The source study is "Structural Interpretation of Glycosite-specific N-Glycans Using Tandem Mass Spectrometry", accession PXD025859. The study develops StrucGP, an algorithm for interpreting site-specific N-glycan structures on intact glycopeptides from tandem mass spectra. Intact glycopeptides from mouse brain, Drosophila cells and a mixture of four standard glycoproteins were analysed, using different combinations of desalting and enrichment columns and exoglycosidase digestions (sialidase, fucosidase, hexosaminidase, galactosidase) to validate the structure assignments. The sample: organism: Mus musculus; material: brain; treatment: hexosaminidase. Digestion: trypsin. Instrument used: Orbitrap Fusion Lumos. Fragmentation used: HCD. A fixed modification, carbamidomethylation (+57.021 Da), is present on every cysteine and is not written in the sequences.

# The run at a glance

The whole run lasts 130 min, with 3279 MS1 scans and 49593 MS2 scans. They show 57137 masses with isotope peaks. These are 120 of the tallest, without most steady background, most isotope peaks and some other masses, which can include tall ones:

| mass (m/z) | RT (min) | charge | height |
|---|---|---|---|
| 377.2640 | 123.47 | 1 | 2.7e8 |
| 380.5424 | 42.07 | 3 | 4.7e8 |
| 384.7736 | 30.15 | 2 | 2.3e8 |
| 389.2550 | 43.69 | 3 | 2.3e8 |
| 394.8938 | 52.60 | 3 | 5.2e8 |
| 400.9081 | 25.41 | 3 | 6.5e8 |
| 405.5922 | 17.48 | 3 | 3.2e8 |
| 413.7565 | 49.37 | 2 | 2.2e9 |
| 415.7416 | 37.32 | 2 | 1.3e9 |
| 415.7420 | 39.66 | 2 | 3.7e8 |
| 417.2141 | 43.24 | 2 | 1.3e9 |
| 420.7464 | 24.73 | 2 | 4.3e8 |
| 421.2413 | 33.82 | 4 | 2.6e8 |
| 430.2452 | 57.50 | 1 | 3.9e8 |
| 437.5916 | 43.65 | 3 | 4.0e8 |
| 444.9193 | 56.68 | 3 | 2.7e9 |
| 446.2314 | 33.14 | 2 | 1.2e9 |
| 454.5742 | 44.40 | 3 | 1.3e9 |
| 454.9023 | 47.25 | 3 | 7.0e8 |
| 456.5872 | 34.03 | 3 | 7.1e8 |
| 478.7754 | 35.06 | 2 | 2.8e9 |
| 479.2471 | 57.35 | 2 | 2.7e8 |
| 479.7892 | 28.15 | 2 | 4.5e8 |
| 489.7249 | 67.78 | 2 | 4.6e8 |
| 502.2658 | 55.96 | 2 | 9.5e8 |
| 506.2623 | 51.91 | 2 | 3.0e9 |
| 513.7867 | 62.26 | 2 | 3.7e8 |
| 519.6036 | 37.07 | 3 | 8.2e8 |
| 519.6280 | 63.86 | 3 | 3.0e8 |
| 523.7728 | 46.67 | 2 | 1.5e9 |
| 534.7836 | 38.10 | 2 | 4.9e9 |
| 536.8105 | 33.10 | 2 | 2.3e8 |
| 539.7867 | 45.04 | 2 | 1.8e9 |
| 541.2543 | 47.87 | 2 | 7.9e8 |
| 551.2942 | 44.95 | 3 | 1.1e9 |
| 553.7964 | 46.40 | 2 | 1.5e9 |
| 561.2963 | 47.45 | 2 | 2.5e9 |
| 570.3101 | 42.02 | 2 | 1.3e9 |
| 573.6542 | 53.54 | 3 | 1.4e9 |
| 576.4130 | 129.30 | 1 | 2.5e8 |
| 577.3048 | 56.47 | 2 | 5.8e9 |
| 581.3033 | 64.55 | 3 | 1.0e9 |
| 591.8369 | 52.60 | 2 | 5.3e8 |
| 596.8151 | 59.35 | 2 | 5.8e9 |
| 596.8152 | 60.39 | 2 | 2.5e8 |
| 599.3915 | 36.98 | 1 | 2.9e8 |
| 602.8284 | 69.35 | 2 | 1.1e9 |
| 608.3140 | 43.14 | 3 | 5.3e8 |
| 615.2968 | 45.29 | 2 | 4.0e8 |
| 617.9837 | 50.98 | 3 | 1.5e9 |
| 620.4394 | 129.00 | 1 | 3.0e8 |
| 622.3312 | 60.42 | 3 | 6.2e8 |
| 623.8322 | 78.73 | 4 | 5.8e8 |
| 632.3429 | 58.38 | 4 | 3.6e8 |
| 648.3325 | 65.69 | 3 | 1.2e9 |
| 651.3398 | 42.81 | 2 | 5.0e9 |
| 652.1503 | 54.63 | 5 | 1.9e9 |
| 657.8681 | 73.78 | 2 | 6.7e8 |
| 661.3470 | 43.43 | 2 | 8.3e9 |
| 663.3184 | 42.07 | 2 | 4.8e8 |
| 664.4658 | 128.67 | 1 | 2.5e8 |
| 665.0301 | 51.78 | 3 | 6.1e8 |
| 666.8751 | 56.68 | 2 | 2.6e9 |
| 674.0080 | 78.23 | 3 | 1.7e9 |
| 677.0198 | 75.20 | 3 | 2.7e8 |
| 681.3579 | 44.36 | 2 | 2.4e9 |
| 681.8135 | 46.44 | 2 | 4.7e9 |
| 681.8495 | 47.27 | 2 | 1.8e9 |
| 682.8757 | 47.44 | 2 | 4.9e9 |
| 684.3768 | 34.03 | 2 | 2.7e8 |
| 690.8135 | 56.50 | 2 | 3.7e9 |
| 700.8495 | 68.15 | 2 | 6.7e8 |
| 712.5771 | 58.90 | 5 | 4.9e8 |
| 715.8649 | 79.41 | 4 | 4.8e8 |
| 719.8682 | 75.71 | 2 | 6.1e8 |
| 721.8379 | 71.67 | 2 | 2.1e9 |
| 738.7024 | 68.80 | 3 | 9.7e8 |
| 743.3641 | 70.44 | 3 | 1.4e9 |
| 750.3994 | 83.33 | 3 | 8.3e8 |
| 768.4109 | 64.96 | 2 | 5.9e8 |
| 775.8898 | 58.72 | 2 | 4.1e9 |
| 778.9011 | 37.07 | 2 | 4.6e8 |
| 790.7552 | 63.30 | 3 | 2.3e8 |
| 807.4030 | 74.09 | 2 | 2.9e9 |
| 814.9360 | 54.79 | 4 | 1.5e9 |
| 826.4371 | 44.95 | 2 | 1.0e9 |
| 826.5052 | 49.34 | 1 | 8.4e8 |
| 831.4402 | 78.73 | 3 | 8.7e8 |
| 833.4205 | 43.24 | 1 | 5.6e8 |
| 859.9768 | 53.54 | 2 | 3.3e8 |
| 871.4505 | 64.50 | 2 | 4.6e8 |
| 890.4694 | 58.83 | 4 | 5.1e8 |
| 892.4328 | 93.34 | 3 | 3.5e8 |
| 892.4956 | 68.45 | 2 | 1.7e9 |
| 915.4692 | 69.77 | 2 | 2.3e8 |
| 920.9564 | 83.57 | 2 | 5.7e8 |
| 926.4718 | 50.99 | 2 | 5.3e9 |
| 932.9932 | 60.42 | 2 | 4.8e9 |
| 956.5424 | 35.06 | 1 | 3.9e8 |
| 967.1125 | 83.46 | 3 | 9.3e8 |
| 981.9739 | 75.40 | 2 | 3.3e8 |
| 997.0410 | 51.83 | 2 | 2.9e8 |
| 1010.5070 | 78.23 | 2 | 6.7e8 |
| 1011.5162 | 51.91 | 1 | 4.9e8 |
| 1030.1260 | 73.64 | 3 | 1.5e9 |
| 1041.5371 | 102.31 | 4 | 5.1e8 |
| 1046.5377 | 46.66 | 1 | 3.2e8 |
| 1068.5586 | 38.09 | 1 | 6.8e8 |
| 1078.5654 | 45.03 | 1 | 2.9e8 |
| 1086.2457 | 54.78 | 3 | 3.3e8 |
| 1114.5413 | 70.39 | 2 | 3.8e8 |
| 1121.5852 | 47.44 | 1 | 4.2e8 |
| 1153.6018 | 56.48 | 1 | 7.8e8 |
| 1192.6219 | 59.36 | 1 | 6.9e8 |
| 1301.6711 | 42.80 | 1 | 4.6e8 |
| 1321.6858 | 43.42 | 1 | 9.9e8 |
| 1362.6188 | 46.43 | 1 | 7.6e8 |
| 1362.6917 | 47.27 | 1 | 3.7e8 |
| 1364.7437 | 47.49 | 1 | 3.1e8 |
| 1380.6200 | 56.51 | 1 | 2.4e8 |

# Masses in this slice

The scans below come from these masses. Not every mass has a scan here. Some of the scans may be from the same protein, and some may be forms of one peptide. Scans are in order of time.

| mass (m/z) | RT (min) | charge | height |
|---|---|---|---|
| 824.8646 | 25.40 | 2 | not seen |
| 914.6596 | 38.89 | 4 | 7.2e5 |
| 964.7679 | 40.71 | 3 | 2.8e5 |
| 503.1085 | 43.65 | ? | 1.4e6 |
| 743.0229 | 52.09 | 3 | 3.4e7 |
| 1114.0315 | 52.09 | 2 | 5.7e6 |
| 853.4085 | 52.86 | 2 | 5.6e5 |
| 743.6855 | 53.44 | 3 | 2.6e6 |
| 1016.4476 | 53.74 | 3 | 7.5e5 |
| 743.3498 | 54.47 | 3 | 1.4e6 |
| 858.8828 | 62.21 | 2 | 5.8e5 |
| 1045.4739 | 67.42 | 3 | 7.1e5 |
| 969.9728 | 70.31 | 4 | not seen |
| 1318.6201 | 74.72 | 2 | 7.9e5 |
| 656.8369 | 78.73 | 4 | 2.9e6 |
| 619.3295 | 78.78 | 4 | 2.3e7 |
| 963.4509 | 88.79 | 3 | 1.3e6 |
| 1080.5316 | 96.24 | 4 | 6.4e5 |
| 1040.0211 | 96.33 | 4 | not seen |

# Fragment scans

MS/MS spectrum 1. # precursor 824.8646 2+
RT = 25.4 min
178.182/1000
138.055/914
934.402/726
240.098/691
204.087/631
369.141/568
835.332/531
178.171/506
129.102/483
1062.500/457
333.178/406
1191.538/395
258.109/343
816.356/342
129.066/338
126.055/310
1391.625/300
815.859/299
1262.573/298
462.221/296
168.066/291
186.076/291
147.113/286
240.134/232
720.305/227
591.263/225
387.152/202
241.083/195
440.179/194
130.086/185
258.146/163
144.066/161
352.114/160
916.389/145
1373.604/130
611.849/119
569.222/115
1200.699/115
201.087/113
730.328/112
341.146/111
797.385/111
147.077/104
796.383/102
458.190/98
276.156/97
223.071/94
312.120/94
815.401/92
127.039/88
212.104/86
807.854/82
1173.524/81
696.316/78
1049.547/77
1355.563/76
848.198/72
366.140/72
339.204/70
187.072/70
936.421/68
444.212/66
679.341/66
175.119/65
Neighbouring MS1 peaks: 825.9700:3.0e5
Ions assigned: 147.113 -> y1 | 276.156 -> y2 | 333.178 -> y3 | 462.221 -> y4 | 591.263 -> y5 | 720.305 -> y6 | 835.332 -> y7 | 934.402 -> y8 | 1062.500 -> y9 | 1191.538 -> y10 | 1262.573 -> y11 | 1391.625 -> y12 | 696.316 -> y12 2+ | 258.109 -> b2 | 387.152 -> b3 | 458.190 -> b4 | 129.102 -> y1-H2O | 130.086 -> y1-NH3 | 258.146 -> y2-H2O | 444.212 -> y4-H2O | 916.389 -> y8-H2O | 1173.524 -> y10-H2O | 1373.604 -> y12-H2O | 240.098 -> b2-H2O | 241.083 -> b2-NH3 | 369.141 -> b3-H2O | 440.179 -> b4-H2O | 569.222 -> b5-H2O | 796.383 -> b7-H2O | 1355.563 -> b12-H2O | 815.859 -> parent-H2O 2+ | 816.356 -> parent-NH3 2+ | 187.072 -> int(EG) | 201.087 -> int(EA)
Sequences that fit:
* EQEAEKVDEEEGEK, probability 0.99
From: A-kinase anchor protein 12 (Akap12, Q9WTQ5)

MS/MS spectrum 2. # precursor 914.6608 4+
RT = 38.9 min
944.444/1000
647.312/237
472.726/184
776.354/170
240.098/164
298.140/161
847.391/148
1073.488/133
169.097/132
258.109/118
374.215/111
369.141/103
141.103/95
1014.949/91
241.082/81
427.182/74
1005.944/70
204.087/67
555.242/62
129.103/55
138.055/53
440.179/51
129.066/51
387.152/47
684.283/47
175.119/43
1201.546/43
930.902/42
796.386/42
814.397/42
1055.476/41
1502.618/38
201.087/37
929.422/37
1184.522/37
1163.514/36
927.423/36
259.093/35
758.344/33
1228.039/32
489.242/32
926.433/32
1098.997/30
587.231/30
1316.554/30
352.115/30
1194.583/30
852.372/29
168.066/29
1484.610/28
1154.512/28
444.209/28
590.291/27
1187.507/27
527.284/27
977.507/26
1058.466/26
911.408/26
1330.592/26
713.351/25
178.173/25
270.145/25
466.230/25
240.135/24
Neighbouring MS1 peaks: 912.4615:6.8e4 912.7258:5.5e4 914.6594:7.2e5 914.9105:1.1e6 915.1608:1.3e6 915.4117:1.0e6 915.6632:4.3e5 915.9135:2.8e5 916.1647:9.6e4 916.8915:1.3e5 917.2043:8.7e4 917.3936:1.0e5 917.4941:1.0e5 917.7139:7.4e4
Ions assigned: 175.119 -> y1 | 374.215 -> y3 | 489.242 -> y4 | 590.291 -> y5 | 647.312 -> y6 | 776.354 -> y7 | 847.391 -> y8 | 944.444 -> y9 | 472.726 -> y9 2+ | 1073.488 -> y10 | 1201.546 -> y11 | 1330.592 -> y12 | 258.109 -> b2 | 387.152 -> b3 | 587.231 -> b5 | 814.397 -> b7 | 929.422 -> b8 | 1058.466 -> b9 | 1187.507 -> b10 | 1316.554 -> b11 | 1502.618 -> b13 | 930.902 -> b16 2+ | 1014.949 -> b18 2+ | 1098.997 -> b20 2+ | 1163.514 -> b21 2+ | 1228.039 -> b22 2+ | 758.344 -> y7-H2O | 926.433 -> y9-H2O | 927.423 -> y9-NH3 | 1055.476 -> y10-H2O | 1184.522 -> y11-NH3 | 240.098 -> b2-H2O | 241.082 -> b2-NH3 | 369.141 -> b3-H2O | 440.179 -> b4-H2O | 796.386 -> b7-H2O | 911.408 -> b8-H2O | 1484.610 -> b13-H2O | 1005.944 -> b18-H2O 2+ | 1154.512 -> b21-H2O 2+ | 141.103 -> int(PA-CO) | 169.097 -> int(PA) | 201.087 -> int(EA) | 240.135 -> int(APA) | 259.093 -> int(EE) | 298.140 -> int(EPA) | 427.182 -> int(PAEE) | 444.209 -> int(EGEK) | 466.230 -> int(PAPAE) | 555.242 -> int(PAEEQ) | 684.283 -> int(PAEEQE)
Sequences that fit:
* EQEAEKVDEEEGEKTEPAPAEEQEPAEGTDQAR, probability 0.99
From: A-kinase anchor protein 12 (Akap12, Q9WTQ5)

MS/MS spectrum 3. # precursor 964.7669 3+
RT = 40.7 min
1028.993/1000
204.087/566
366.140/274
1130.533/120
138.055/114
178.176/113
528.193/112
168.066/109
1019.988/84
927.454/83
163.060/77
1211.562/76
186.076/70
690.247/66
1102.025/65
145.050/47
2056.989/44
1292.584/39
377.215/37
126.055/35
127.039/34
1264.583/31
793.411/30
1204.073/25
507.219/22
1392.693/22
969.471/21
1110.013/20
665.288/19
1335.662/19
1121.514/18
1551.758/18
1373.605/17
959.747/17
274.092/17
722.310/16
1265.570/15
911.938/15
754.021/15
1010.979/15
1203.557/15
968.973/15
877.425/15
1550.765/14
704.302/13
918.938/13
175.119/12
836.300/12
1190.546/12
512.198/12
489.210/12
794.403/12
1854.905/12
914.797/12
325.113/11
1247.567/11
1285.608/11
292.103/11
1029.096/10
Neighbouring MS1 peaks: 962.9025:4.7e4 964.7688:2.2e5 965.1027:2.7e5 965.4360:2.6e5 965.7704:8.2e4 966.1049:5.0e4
Ions assigned: 175.119 -> y1 | 377.215 -> y3 | 507.219 -> b5 | 665.288 -> b7 | 722.310 -> b8 | 1264.583 -> b14 | 489.210 -> b5-H2O | 704.302 -> b8-H2O | 1247.567 -> b14-NH3 | 138.055 -> HexNAc fragment | 168.066 -> HexNAc-2H2O | 186.076 -> HexNAc-H2O | 204.087 -> HexNAc | 366.140 -> HexHexNAc | 512.198 -> HexHexNAcFuc | 528.193 -> Hex2HexNAc | 754.021 -> Y2 3+ | 927.454 -> Y0 2+ | 1028.993 -> Y1 2+ | 1102.025 -> Y1+Fuc 2+ | 1130.533 -> Y2 2+ | 1203.557 -> Y2+Fuc 2+ | 1211.562 -> Y3 2+ | 1292.584 -> Y4 2+ | 1373.605 -> Y5 2+ | 2056.989 -> Y1
Sequences that fit:
* AYNSAGTGPSSATVNVTTR, glycosylated (about 1038 Da of glycan, composition uncertain), probability 0.90
From: Contactin-4 (Cntn4, Q69Z26)

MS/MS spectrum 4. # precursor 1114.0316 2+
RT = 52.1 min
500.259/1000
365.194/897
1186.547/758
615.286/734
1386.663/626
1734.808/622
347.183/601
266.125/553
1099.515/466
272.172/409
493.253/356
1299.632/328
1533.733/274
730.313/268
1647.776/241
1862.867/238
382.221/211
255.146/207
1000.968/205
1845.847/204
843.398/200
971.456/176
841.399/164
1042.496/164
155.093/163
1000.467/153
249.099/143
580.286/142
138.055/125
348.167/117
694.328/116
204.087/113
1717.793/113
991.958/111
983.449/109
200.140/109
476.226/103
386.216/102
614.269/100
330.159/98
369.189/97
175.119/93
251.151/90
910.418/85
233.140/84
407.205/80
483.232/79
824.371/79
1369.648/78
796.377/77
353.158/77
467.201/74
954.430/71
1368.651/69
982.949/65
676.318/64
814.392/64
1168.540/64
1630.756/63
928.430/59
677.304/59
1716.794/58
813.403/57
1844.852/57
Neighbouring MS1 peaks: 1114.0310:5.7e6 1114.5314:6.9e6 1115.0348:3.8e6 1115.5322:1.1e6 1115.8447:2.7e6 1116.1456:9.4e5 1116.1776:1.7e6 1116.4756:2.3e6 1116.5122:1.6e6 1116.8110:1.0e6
Ions assigned: 175.119 -> y1 | 272.172 -> y2 | 386.216 -> y3 | 500.259 -> y4 | 615.286 -> y5 | 730.313 -> y6 | 843.398 -> y7 | 971.456 -> y8 | 1042.496 -> y9 | 1099.515 -> y10 | 1186.547 -> y11 | 1299.632 -> y12 | 1386.663 -> y13 | 1533.733 -> y14 | 1647.776 -> y15 | 1734.808 -> y16 | 1862.867 -> y17 | 1000.467 -> y18 2+ | 365.194 -> b3 | 493.253 -> b4 | 580.286 -> b5 | 694.328 -> b6 | 841.399 -> b7 | 928.430 -> b8 | 255.146 -> y2-NH3 | 369.189 -> y3-NH3 | 483.232 -> y4-NH3 | 954.430 -> y8-NH3 | 1368.651 -> y13-H2O | 1369.648 -> y13-NH3 | 1630.756 -> y15-NH3 | 1716.794 -> y16-H2O | 1717.793 -> y16-NH3 | 1844.852 -> y17-H2O | 1845.847 -> y17-NH3 | 991.958 -> y18-NH3 2+ | 347.183 -> b3-H2O | 348.167 -> b3-NH3 | 476.226 -> b4-NH3 | 676.318 -> b6-H2O | 677.304 -> b6-NH3 | 824.371 -> b7-NH3 | 910.418 -> b8-H2O | 1168.540 -> b11-NH3 | 200.140 -> a2 | 813.403 -> a7 | 251.151 -> int(LH) | 266.125 -> int(HQ) | 353.158 -> int(HQS) | 467.201 -> int(HQSN) | 1000.968 -> y18 2+ M+1
Sequences that fit:
* NLHQSNFSLSGAQIDDNNPR, probability 0.99
From: Dihydropyrimidinase-related protein 1 (Crmp1, P97427)

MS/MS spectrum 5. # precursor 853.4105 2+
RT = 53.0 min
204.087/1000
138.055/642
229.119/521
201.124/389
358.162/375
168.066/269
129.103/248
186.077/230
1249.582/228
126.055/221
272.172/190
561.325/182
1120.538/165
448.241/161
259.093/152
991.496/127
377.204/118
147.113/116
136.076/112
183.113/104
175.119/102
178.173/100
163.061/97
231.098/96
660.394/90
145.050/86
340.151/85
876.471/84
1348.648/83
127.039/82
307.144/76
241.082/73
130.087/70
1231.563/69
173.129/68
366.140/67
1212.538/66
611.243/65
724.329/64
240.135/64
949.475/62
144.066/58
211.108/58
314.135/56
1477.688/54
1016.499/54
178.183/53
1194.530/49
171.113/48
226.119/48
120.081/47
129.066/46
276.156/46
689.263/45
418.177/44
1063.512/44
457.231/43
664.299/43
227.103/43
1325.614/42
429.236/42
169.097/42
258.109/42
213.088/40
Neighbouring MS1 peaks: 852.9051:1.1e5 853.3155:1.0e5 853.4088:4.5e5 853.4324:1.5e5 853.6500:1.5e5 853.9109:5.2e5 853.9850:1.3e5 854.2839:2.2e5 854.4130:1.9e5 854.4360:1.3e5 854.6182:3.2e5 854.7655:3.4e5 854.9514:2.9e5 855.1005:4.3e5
Ions assigned: 147.113 -> y1 | 276.156 -> y2 | 377.204 -> y3 | 448.241 -> y4 | 561.325 -> y5 | 660.394 -> y6 | 876.471 -> y8 | 991.496 -> y9 | 1120.538 -> y10 | 1249.582 -> y11 | 1348.648 -> y12 | 1477.688 -> y13 | 229.119 -> b2 | 358.162 -> b3 | 457.231 -> b4 | 129.103 -> y1-H2O | 130.087 -> y1-NH3 | 1231.563 -> y11-H2O | 211.108 -> b2-H2O | 340.151 -> b3-H2O | 201.124 -> a2 | 429.236 -> a4
Sequences that fit:
* VEEVEEDSEVLATEK, probability 0.99
From: A-kinase anchor protein 12 (Akap12, Q9WTQ5)

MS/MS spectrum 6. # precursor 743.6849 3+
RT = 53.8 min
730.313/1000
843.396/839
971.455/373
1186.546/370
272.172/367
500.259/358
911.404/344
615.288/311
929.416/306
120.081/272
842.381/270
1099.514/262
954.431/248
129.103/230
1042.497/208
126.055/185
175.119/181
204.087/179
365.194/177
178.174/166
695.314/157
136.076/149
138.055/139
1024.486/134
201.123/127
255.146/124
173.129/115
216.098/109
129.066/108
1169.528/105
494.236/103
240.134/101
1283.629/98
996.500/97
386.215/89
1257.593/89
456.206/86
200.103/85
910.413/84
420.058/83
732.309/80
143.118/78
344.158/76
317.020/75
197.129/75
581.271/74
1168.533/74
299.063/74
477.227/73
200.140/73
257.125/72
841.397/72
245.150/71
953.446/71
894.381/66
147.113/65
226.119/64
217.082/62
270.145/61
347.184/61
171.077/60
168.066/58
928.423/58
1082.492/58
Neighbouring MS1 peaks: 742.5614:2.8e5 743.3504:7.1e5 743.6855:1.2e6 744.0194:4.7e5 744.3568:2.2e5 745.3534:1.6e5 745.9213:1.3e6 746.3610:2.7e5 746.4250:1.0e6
Ions assigned: 175.119 -> y1 | 272.172 -> y2 | 386.215 -> y3 | 500.259 -> y4 | 615.288 -> y5 | 730.313 -> y6 | 843.396 -> y7 | 971.455 -> y8 | 1099.514 -> y10 | 365.194 -> b3 | 695.314 -> b6 | 842.381 -> b7 | 929.416 -> b8 | 1042.497 -> b9 | 1186.546 -> b11 | 1257.593 -> b12 | 255.146 -> y2-NH3 | 953.446 -> y8-H2O | 954.431 -> y8-NH3 | 477.227 -> y8-H2O 2+ | 1082.492 -> y10-NH3 | 347.184 -> b3-H2O | 911.404 -> b8-H2O | 456.206 -> b8-H2O 2+ | 1024.486 -> b9-H2O | 1168.533 -> b11-H2O | 1169.528 -> b11-NH3 | 200.140 -> a2 | 129.066 -> int(GA) | 173.129 -> int(SL-CO) | 200.103 -> int(AQ) | 201.123 -> int(SL) | 216.098 -> int(QS) | 257.125 -> int(GAQ) | 344.158 -> int(SGAQ) | 120.081 -> F immonium
Sequences that fit:
* NLHQSN[Deamidated]FSLSGAQIDDNNPR picked at isotope +1, probability 0.90
From: Dihydropyrimidinase-related protein 1 (Crmp1, P97427)

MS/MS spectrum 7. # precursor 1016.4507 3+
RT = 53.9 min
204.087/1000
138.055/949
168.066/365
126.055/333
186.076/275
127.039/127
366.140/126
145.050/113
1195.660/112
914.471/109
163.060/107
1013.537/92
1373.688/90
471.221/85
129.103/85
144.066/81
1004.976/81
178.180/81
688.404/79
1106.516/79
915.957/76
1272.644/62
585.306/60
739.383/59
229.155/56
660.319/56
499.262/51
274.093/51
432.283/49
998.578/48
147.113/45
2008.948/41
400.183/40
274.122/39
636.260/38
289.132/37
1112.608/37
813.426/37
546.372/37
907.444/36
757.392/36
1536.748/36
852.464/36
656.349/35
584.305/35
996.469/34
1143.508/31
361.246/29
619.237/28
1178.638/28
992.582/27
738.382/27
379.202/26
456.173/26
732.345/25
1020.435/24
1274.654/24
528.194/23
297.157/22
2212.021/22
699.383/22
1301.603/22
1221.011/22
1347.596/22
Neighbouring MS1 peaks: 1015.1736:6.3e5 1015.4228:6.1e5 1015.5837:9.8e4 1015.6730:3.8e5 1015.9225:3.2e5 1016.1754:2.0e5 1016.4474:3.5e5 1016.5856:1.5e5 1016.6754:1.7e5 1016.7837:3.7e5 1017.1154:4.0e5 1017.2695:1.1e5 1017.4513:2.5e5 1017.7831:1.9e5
Ions assigned: 147.113 -> y1 | 499.262 -> y4 | 699.383 -> y6 | 813.426 -> y7 | 914.471 -> y8 | 1013.537 -> y9 | 1112.608 -> y10 | 1272.644 -> y11 | 1373.688 -> y12 | 1536.748 -> y13 | 636.260 -> b6 | 129.103 -> y1-H2O | 456.173 -> b5-NH3 | 619.237 -> b6-NH3 | 138.055 -> HexNAc fragment | 144.066 -> HexNAc fragment | 168.066 -> HexNAc-2H2O | 186.076 -> HexNAc-H2O | 204.087 -> HexNAc | 366.140 -> HexHexNAc | 528.194 -> Hex2HexNAc | 1004.976 -> Y0 2+ | 1106.516 -> Y1 2+ | 2008.948 -> Y0 | 2212.021 -> Y1
Sequences that fit:
* SDVGNYTCVVTNTVTNHK plus an N-glycan near 1038 Da; its composition is open, probability 0.90
From: Contactin-4 (Cntn4, Q69Z26)

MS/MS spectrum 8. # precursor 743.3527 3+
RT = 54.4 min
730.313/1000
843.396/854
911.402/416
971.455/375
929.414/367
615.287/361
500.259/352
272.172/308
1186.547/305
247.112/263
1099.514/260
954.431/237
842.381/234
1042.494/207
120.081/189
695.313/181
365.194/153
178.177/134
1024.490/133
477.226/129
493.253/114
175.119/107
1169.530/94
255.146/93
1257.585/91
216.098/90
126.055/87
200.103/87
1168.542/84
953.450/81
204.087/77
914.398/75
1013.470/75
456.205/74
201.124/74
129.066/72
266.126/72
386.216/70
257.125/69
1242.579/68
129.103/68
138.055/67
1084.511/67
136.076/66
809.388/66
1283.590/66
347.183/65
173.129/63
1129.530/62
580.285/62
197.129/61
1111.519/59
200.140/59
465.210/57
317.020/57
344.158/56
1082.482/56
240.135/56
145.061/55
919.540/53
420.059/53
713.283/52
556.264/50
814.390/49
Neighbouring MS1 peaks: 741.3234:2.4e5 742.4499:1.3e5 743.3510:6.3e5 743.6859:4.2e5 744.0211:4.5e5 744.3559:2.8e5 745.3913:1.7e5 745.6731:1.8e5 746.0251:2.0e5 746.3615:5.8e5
Relative to scan 4, the neutral mass is about 0.99 Da heavier. Recurring here: that scan's y2, y3, y4, y5, y6, y7, y8 and y10. Moved by the same mass: scan 4's b6 to 695.313, b7 to 842.381, b8 to 929.414.
Ions assigned: 175.119 -> y1 | 272.172 -> y2 | 386.216 -> y3 | 500.259 -> y4 | 615.287 -> y5 | 730.313 -> y6 | 843.396 -> y7 | 971.455 -> y8 | 1099.514 -> y10 | 365.194 -> b3 | 493.253 -> b4 | 580.285 -> b5 | 695.313 -> b6 | 842.381 -> b7 | 929.414 -> b8 | 465.210 -> b8 2+ | 1042.494 -> b9 | 1129.530 -> b10 | 1186.547 -> b11 | 1257.585 -> b12 | 255.146 -> y2-NH3 | 713.283 -> y6-NH3 | 953.450 -> y8-H2O | 954.431 -> y8-NH3 | 477.226 -> y8-H2O 2+ | 1082.482 -> y10-NH3 | 347.183 -> b3-H2O | 911.402 -> b8-H2O | 456.205 -> b8-H2O 2+ | 1024.490 -> b9-H2O | 1111.519 -> b10-H2O | 556.264 -> b10-H2O 2+ | 1168.542 -> b11-H2O | 1169.530 -> b11-NH3 | 200.140 -> a2 | 814.390 -> a7 | 129.066 -> int(GA) | 145.061 -> int(SG) | 173.129 -> int(SL-CO) | 200.103 -> int(AQ) | 201.124 -> int(SL) | 216.098 -> int(QS) | 257.125 -> int(GAQ) | 266.126 -> int(HQ) | 344.158 -> int(SGAQ) | 120.081 -> F immonium
Sequences that fit:
* NLHQSN[Deamidated]FSLSGAQIDDNNPR, probability 0.98
From: Dihydropyrimidinase-related protein 1 (Crmp1, P97427)

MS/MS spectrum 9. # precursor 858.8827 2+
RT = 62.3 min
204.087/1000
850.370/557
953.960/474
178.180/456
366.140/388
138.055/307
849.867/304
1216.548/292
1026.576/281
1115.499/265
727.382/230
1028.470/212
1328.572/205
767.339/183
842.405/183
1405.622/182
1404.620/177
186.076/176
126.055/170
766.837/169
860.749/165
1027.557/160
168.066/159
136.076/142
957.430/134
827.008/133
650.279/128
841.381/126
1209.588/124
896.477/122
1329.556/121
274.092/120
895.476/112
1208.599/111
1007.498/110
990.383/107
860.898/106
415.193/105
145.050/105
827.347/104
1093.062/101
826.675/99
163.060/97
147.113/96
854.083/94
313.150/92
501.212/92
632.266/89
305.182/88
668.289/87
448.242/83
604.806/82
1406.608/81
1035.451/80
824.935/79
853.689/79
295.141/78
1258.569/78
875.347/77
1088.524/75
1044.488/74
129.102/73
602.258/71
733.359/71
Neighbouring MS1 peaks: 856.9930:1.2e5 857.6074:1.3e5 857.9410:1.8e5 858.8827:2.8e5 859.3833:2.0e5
Ions assigned: 147.113 -> y1 | 305.182 -> y3 | 727.382 -> y6 | 842.405 -> y7 | 957.430 -> y8 | 1028.470 -> y9 | 1115.499 -> y10 | 1216.548 -> y11 | 1404.620 -> y13 | 766.837 -> y14 2+ | 313.150 -> b3 | 501.212 -> b5 | 602.258 -> b6 | 990.383 -> b10 | 129.102 -> y1-H2O | 295.141 -> b3-H2O | 849.867 -> parent-H2O 2+ | 850.370 -> parent-NH3 2+ | 767.339 -> y14 2+ M+1 | 1405.622 -> y13 M+1
Sequences that fit:
* PSQGMTSADDFFQGTK, probability 0.99
From: Dihydropyrimidinase-related protein 1 (Crmp1, P97427)

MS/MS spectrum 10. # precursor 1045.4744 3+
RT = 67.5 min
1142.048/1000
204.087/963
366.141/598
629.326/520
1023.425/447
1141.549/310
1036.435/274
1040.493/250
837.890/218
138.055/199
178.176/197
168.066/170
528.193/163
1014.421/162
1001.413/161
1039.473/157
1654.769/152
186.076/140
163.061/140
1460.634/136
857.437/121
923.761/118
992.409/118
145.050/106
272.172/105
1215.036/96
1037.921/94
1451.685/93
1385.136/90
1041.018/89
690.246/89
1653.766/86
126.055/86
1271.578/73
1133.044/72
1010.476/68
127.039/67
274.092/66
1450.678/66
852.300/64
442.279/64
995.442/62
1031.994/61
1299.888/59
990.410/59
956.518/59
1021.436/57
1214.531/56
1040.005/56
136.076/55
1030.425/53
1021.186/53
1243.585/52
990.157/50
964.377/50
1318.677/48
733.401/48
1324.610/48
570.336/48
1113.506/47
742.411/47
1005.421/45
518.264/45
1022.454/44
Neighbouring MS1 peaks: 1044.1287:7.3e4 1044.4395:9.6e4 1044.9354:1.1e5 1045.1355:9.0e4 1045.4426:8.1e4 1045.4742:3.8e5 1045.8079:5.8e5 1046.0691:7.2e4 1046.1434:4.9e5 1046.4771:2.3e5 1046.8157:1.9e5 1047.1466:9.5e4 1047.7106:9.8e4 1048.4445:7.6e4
Ions assigned: 629.326 -> y5 | 742.411 -> y6 | 857.437 -> y7 | 956.518 -> y8 | 518.264 -> b5 | 1450.678 -> b14 | 138.055 -> HexNAc fragment | 168.066 -> HexNAc-2H2O | 186.076 -> HexNAc-H2O | 204.087 -> HexNAc | 366.141 -> HexHexNAc | 528.193 -> Hex2HexNAc | 1040.005 -> Y0 2+ | 1141.549 -> Y1 2+ | 1451.685 -> b14 M+1
Sequences that fit:
* AEFAVANDTGFVDIPQQEK plus an N-glycan near 1054 Da; its composition is open, taking the precursor as the M+1 isotope peak, probability 0.90
From: Procathepsin L (Ctsl, P06797)

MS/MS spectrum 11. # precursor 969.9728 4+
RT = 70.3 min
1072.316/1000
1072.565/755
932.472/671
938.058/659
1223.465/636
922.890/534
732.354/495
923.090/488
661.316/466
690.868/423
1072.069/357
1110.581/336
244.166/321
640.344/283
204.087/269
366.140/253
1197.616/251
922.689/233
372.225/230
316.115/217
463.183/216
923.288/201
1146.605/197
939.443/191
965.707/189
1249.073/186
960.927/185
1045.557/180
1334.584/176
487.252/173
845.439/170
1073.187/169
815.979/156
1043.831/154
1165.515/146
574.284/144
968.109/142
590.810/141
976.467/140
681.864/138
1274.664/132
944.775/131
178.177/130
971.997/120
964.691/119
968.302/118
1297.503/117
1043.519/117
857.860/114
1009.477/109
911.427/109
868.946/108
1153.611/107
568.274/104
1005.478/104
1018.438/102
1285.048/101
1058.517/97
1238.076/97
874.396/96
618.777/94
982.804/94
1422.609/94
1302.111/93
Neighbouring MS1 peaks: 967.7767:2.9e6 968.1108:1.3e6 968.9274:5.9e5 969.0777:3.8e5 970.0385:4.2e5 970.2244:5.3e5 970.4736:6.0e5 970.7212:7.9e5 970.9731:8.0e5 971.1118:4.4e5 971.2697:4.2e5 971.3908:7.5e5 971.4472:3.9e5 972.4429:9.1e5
Ions assigned: 372.225 -> y3 | 487.252 -> y4 | 574.284 -> y5 | 661.316 -> y6 | 732.354 -> y7 | 845.439 -> y8 | 932.472 -> y9 | 1045.557 -> y10 | 1146.605 -> y11 | 1274.664 -> y12 | 1249.073 -> y23 2+ | 590.810 -> b11 2+ | 640.344 -> b12 2+ | 690.868 -> b13 2+ | 868.946 -> b17 2+ | 1058.517 -> b20 2+ | 1238.076 -> b23 2+ | 1302.111 -> b24 2+ | 944.775 -> b26 3+ | 681.864 -> b13-H2O 2+ | 965.707 -> parent-NH3 4+
Sequences that fit:
* YIASSHHLSALVTPAGMSYECQAQQTISLASSDPQK, probability 0.90
From: Lysosome-associated membrane glycoprotein 5 (Lamp5, Q9D387)

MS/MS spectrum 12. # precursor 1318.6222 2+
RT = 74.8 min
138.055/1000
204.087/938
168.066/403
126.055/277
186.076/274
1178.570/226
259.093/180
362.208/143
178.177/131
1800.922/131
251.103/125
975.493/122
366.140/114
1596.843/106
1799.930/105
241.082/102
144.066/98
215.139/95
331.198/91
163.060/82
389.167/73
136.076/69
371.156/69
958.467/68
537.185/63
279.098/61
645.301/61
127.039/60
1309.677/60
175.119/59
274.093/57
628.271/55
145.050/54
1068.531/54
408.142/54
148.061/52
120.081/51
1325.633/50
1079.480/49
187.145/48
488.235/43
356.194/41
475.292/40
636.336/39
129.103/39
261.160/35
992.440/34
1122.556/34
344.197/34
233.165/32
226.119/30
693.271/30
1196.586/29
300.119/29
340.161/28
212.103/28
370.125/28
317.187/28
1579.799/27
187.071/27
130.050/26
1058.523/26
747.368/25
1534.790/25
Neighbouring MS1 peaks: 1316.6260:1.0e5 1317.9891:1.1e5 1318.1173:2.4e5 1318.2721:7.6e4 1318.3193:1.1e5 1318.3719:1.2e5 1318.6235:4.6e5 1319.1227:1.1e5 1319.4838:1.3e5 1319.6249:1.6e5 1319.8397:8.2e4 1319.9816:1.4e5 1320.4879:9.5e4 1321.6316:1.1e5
Ions assigned: 331.198 -> y3 | 636.336 -> y6 | 975.493 -> y9 | 1122.556 -> y10 | 215.139 -> b2 | 362.208 -> b3 | 475.292 -> b4 | 129.103 -> y1-H2O | 747.368 -> y7-NH3 | 958.467 -> y9-NH3 | 344.197 -> b3-H2O | 187.145 -> a2 | 138.055 -> HexNAc fragment | 144.066 -> HexNAc fragment | 168.066 -> HexNAc-2H2O | 186.076 -> HexNAc-H2O | 204.087 -> HexNAc | 366.140 -> HexHexNAc | 1596.843 -> Y0 | 1799.930 -> Y1 | 212.103 -> int(PN) | 233.165 -> int(LF-CO) | 261.160 -> int(LF) | 340.161 -> int(PNQ) | 645.301 -> int(PNQTGF) | 120.081 -> F immonium | 1800.922 -> Y1 M+1
Sequences that fit:
* TLFLFPNQTGFPSK carrying about 1038 Da of N-glycan of unsettled composition, taking the precursor as the M+1 isotope peak, probability 0.90
From: Brevican core protein (Bcan, Q61361)

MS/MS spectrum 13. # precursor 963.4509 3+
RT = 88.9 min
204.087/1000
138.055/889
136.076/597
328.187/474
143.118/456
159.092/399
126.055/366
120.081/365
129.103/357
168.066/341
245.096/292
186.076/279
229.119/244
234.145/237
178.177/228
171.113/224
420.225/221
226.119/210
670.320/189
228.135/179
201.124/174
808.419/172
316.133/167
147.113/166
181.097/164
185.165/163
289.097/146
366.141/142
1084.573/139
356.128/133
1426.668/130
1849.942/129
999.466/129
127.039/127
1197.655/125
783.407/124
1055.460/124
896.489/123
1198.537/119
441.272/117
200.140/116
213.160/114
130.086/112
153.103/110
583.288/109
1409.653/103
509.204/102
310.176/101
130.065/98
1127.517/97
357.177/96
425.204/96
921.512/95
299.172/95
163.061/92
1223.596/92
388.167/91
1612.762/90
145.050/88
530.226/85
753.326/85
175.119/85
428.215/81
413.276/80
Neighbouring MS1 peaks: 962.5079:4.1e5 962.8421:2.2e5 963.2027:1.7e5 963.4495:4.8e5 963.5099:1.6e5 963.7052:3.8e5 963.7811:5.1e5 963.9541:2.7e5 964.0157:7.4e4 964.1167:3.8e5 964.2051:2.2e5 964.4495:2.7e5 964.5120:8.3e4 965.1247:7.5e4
Ions assigned: none made
Sequences that fit: unidentified

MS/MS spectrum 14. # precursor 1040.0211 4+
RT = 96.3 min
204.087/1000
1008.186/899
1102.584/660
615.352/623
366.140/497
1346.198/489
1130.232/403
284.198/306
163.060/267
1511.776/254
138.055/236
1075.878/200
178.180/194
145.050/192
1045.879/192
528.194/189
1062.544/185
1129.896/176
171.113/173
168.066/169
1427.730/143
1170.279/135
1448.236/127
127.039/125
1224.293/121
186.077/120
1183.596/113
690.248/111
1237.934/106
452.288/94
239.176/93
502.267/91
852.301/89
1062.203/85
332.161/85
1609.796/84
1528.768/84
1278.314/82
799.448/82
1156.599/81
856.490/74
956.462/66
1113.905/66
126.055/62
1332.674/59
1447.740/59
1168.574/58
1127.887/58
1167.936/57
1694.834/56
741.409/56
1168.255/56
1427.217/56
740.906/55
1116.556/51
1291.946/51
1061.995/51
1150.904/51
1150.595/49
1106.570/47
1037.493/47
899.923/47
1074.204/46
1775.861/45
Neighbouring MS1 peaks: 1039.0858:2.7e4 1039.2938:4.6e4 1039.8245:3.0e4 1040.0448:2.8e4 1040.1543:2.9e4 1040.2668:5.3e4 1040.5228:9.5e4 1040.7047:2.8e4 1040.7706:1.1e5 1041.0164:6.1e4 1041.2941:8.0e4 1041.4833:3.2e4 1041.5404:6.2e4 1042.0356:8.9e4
Ions assigned: none made
Sequences that fit: none found

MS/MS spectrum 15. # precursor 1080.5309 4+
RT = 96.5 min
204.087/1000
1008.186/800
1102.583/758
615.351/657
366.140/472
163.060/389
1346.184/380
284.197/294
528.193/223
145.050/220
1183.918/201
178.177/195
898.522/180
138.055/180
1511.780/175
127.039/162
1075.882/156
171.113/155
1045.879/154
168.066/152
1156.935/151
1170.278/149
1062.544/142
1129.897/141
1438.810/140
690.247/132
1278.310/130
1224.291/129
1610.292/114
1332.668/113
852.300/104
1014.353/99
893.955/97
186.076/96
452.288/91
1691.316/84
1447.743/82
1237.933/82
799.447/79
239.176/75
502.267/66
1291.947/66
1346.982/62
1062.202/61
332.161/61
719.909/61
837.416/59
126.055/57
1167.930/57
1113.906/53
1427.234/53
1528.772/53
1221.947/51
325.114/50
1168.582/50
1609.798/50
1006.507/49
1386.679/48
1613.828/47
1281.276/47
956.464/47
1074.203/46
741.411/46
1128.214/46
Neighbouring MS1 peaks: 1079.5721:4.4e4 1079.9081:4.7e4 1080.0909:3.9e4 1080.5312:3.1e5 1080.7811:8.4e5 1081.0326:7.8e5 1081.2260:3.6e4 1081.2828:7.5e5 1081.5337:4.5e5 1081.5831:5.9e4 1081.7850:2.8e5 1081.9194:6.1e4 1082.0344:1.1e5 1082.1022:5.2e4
Ions assigned: none made
Sequences that fit: not identified

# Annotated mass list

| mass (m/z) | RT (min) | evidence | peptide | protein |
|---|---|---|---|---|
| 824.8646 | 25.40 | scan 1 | EQEAEKVDEEEGEK | Akap12 |
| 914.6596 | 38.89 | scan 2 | EQEAEKVDEEEGEKTEPAPAEEQEPAEGTDQAR | Akap12 |
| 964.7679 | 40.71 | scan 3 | AYNSAGTGPSSATVNVTTR plus an N-glycan near 1038 Da; its composition is open | Cntn4 |
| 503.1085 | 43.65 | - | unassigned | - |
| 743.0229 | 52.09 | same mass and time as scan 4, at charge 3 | NLHQSNFSLSGAQIDDNNPR | Crmp1 |
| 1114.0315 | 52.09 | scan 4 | NLHQSNFSLSGAQIDDNNPR | Crmp1 |
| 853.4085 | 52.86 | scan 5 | VEEVEEDSEVLATEK | Akap12 |
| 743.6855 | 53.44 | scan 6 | NLHQSN[Deamidated]FSLSGAQIDDNNPR picked at isotope +1 | Crmp1 |
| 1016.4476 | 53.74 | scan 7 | SDVGNYTCVVTNTVTNHK with an N-glycan of about 1038 Da, composition not settled | Cntn4 |
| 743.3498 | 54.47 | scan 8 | NLHQSN[Deamidated]FSLSGAQIDDNNPR | Crmp1 |
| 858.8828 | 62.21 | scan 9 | PSQGMTSADDFFQGTK | Crmp1 |
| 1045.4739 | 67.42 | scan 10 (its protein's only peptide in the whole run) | AEFAVANDTGFVDIPQQEK plus an N-glycan near 1054 Da; its composition is open, taking the precursor as the M+1 isotope peak | Ctsl (rests on one peptide) |
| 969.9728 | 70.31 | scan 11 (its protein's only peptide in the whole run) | YIASSHHLSALVTPAGMSYECQAQQTISLASSDPQK | Lamp5 (rests on one peptide) |
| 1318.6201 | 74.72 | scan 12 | TLFLFPNQTGFPSK with an N-glycan of about 1038 Da, composition not settled, taking the precursor as the M+1 isotope peak | Bcan |
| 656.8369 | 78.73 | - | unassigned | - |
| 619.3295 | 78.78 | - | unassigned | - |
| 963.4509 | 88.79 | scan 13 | unassigned | - |
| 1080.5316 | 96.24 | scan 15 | unassigned | - |
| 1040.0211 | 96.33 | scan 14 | unassigned | - |

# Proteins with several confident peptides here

- Scans 1, 2 and 5: 3 peptides of A-kinase anchor protein 12 (Akap12, Q9WTQ5). These scans cover residues 316-348 and 1052-1066 of its 1684 residues.
- Scans 3 and 7: 2 peptides of Contactin-4 (Cntn4, Q69Z26). These scans cover residues 187-204 and 879-897 of its 1026 residues.
- Scans 4, 6, 8 and 9: 2 peptides of Dihydropyrimidinase-related protein 1 (Crmp1, P97427). These scans cover residues 79-94 and 533-552 of its 572 residues.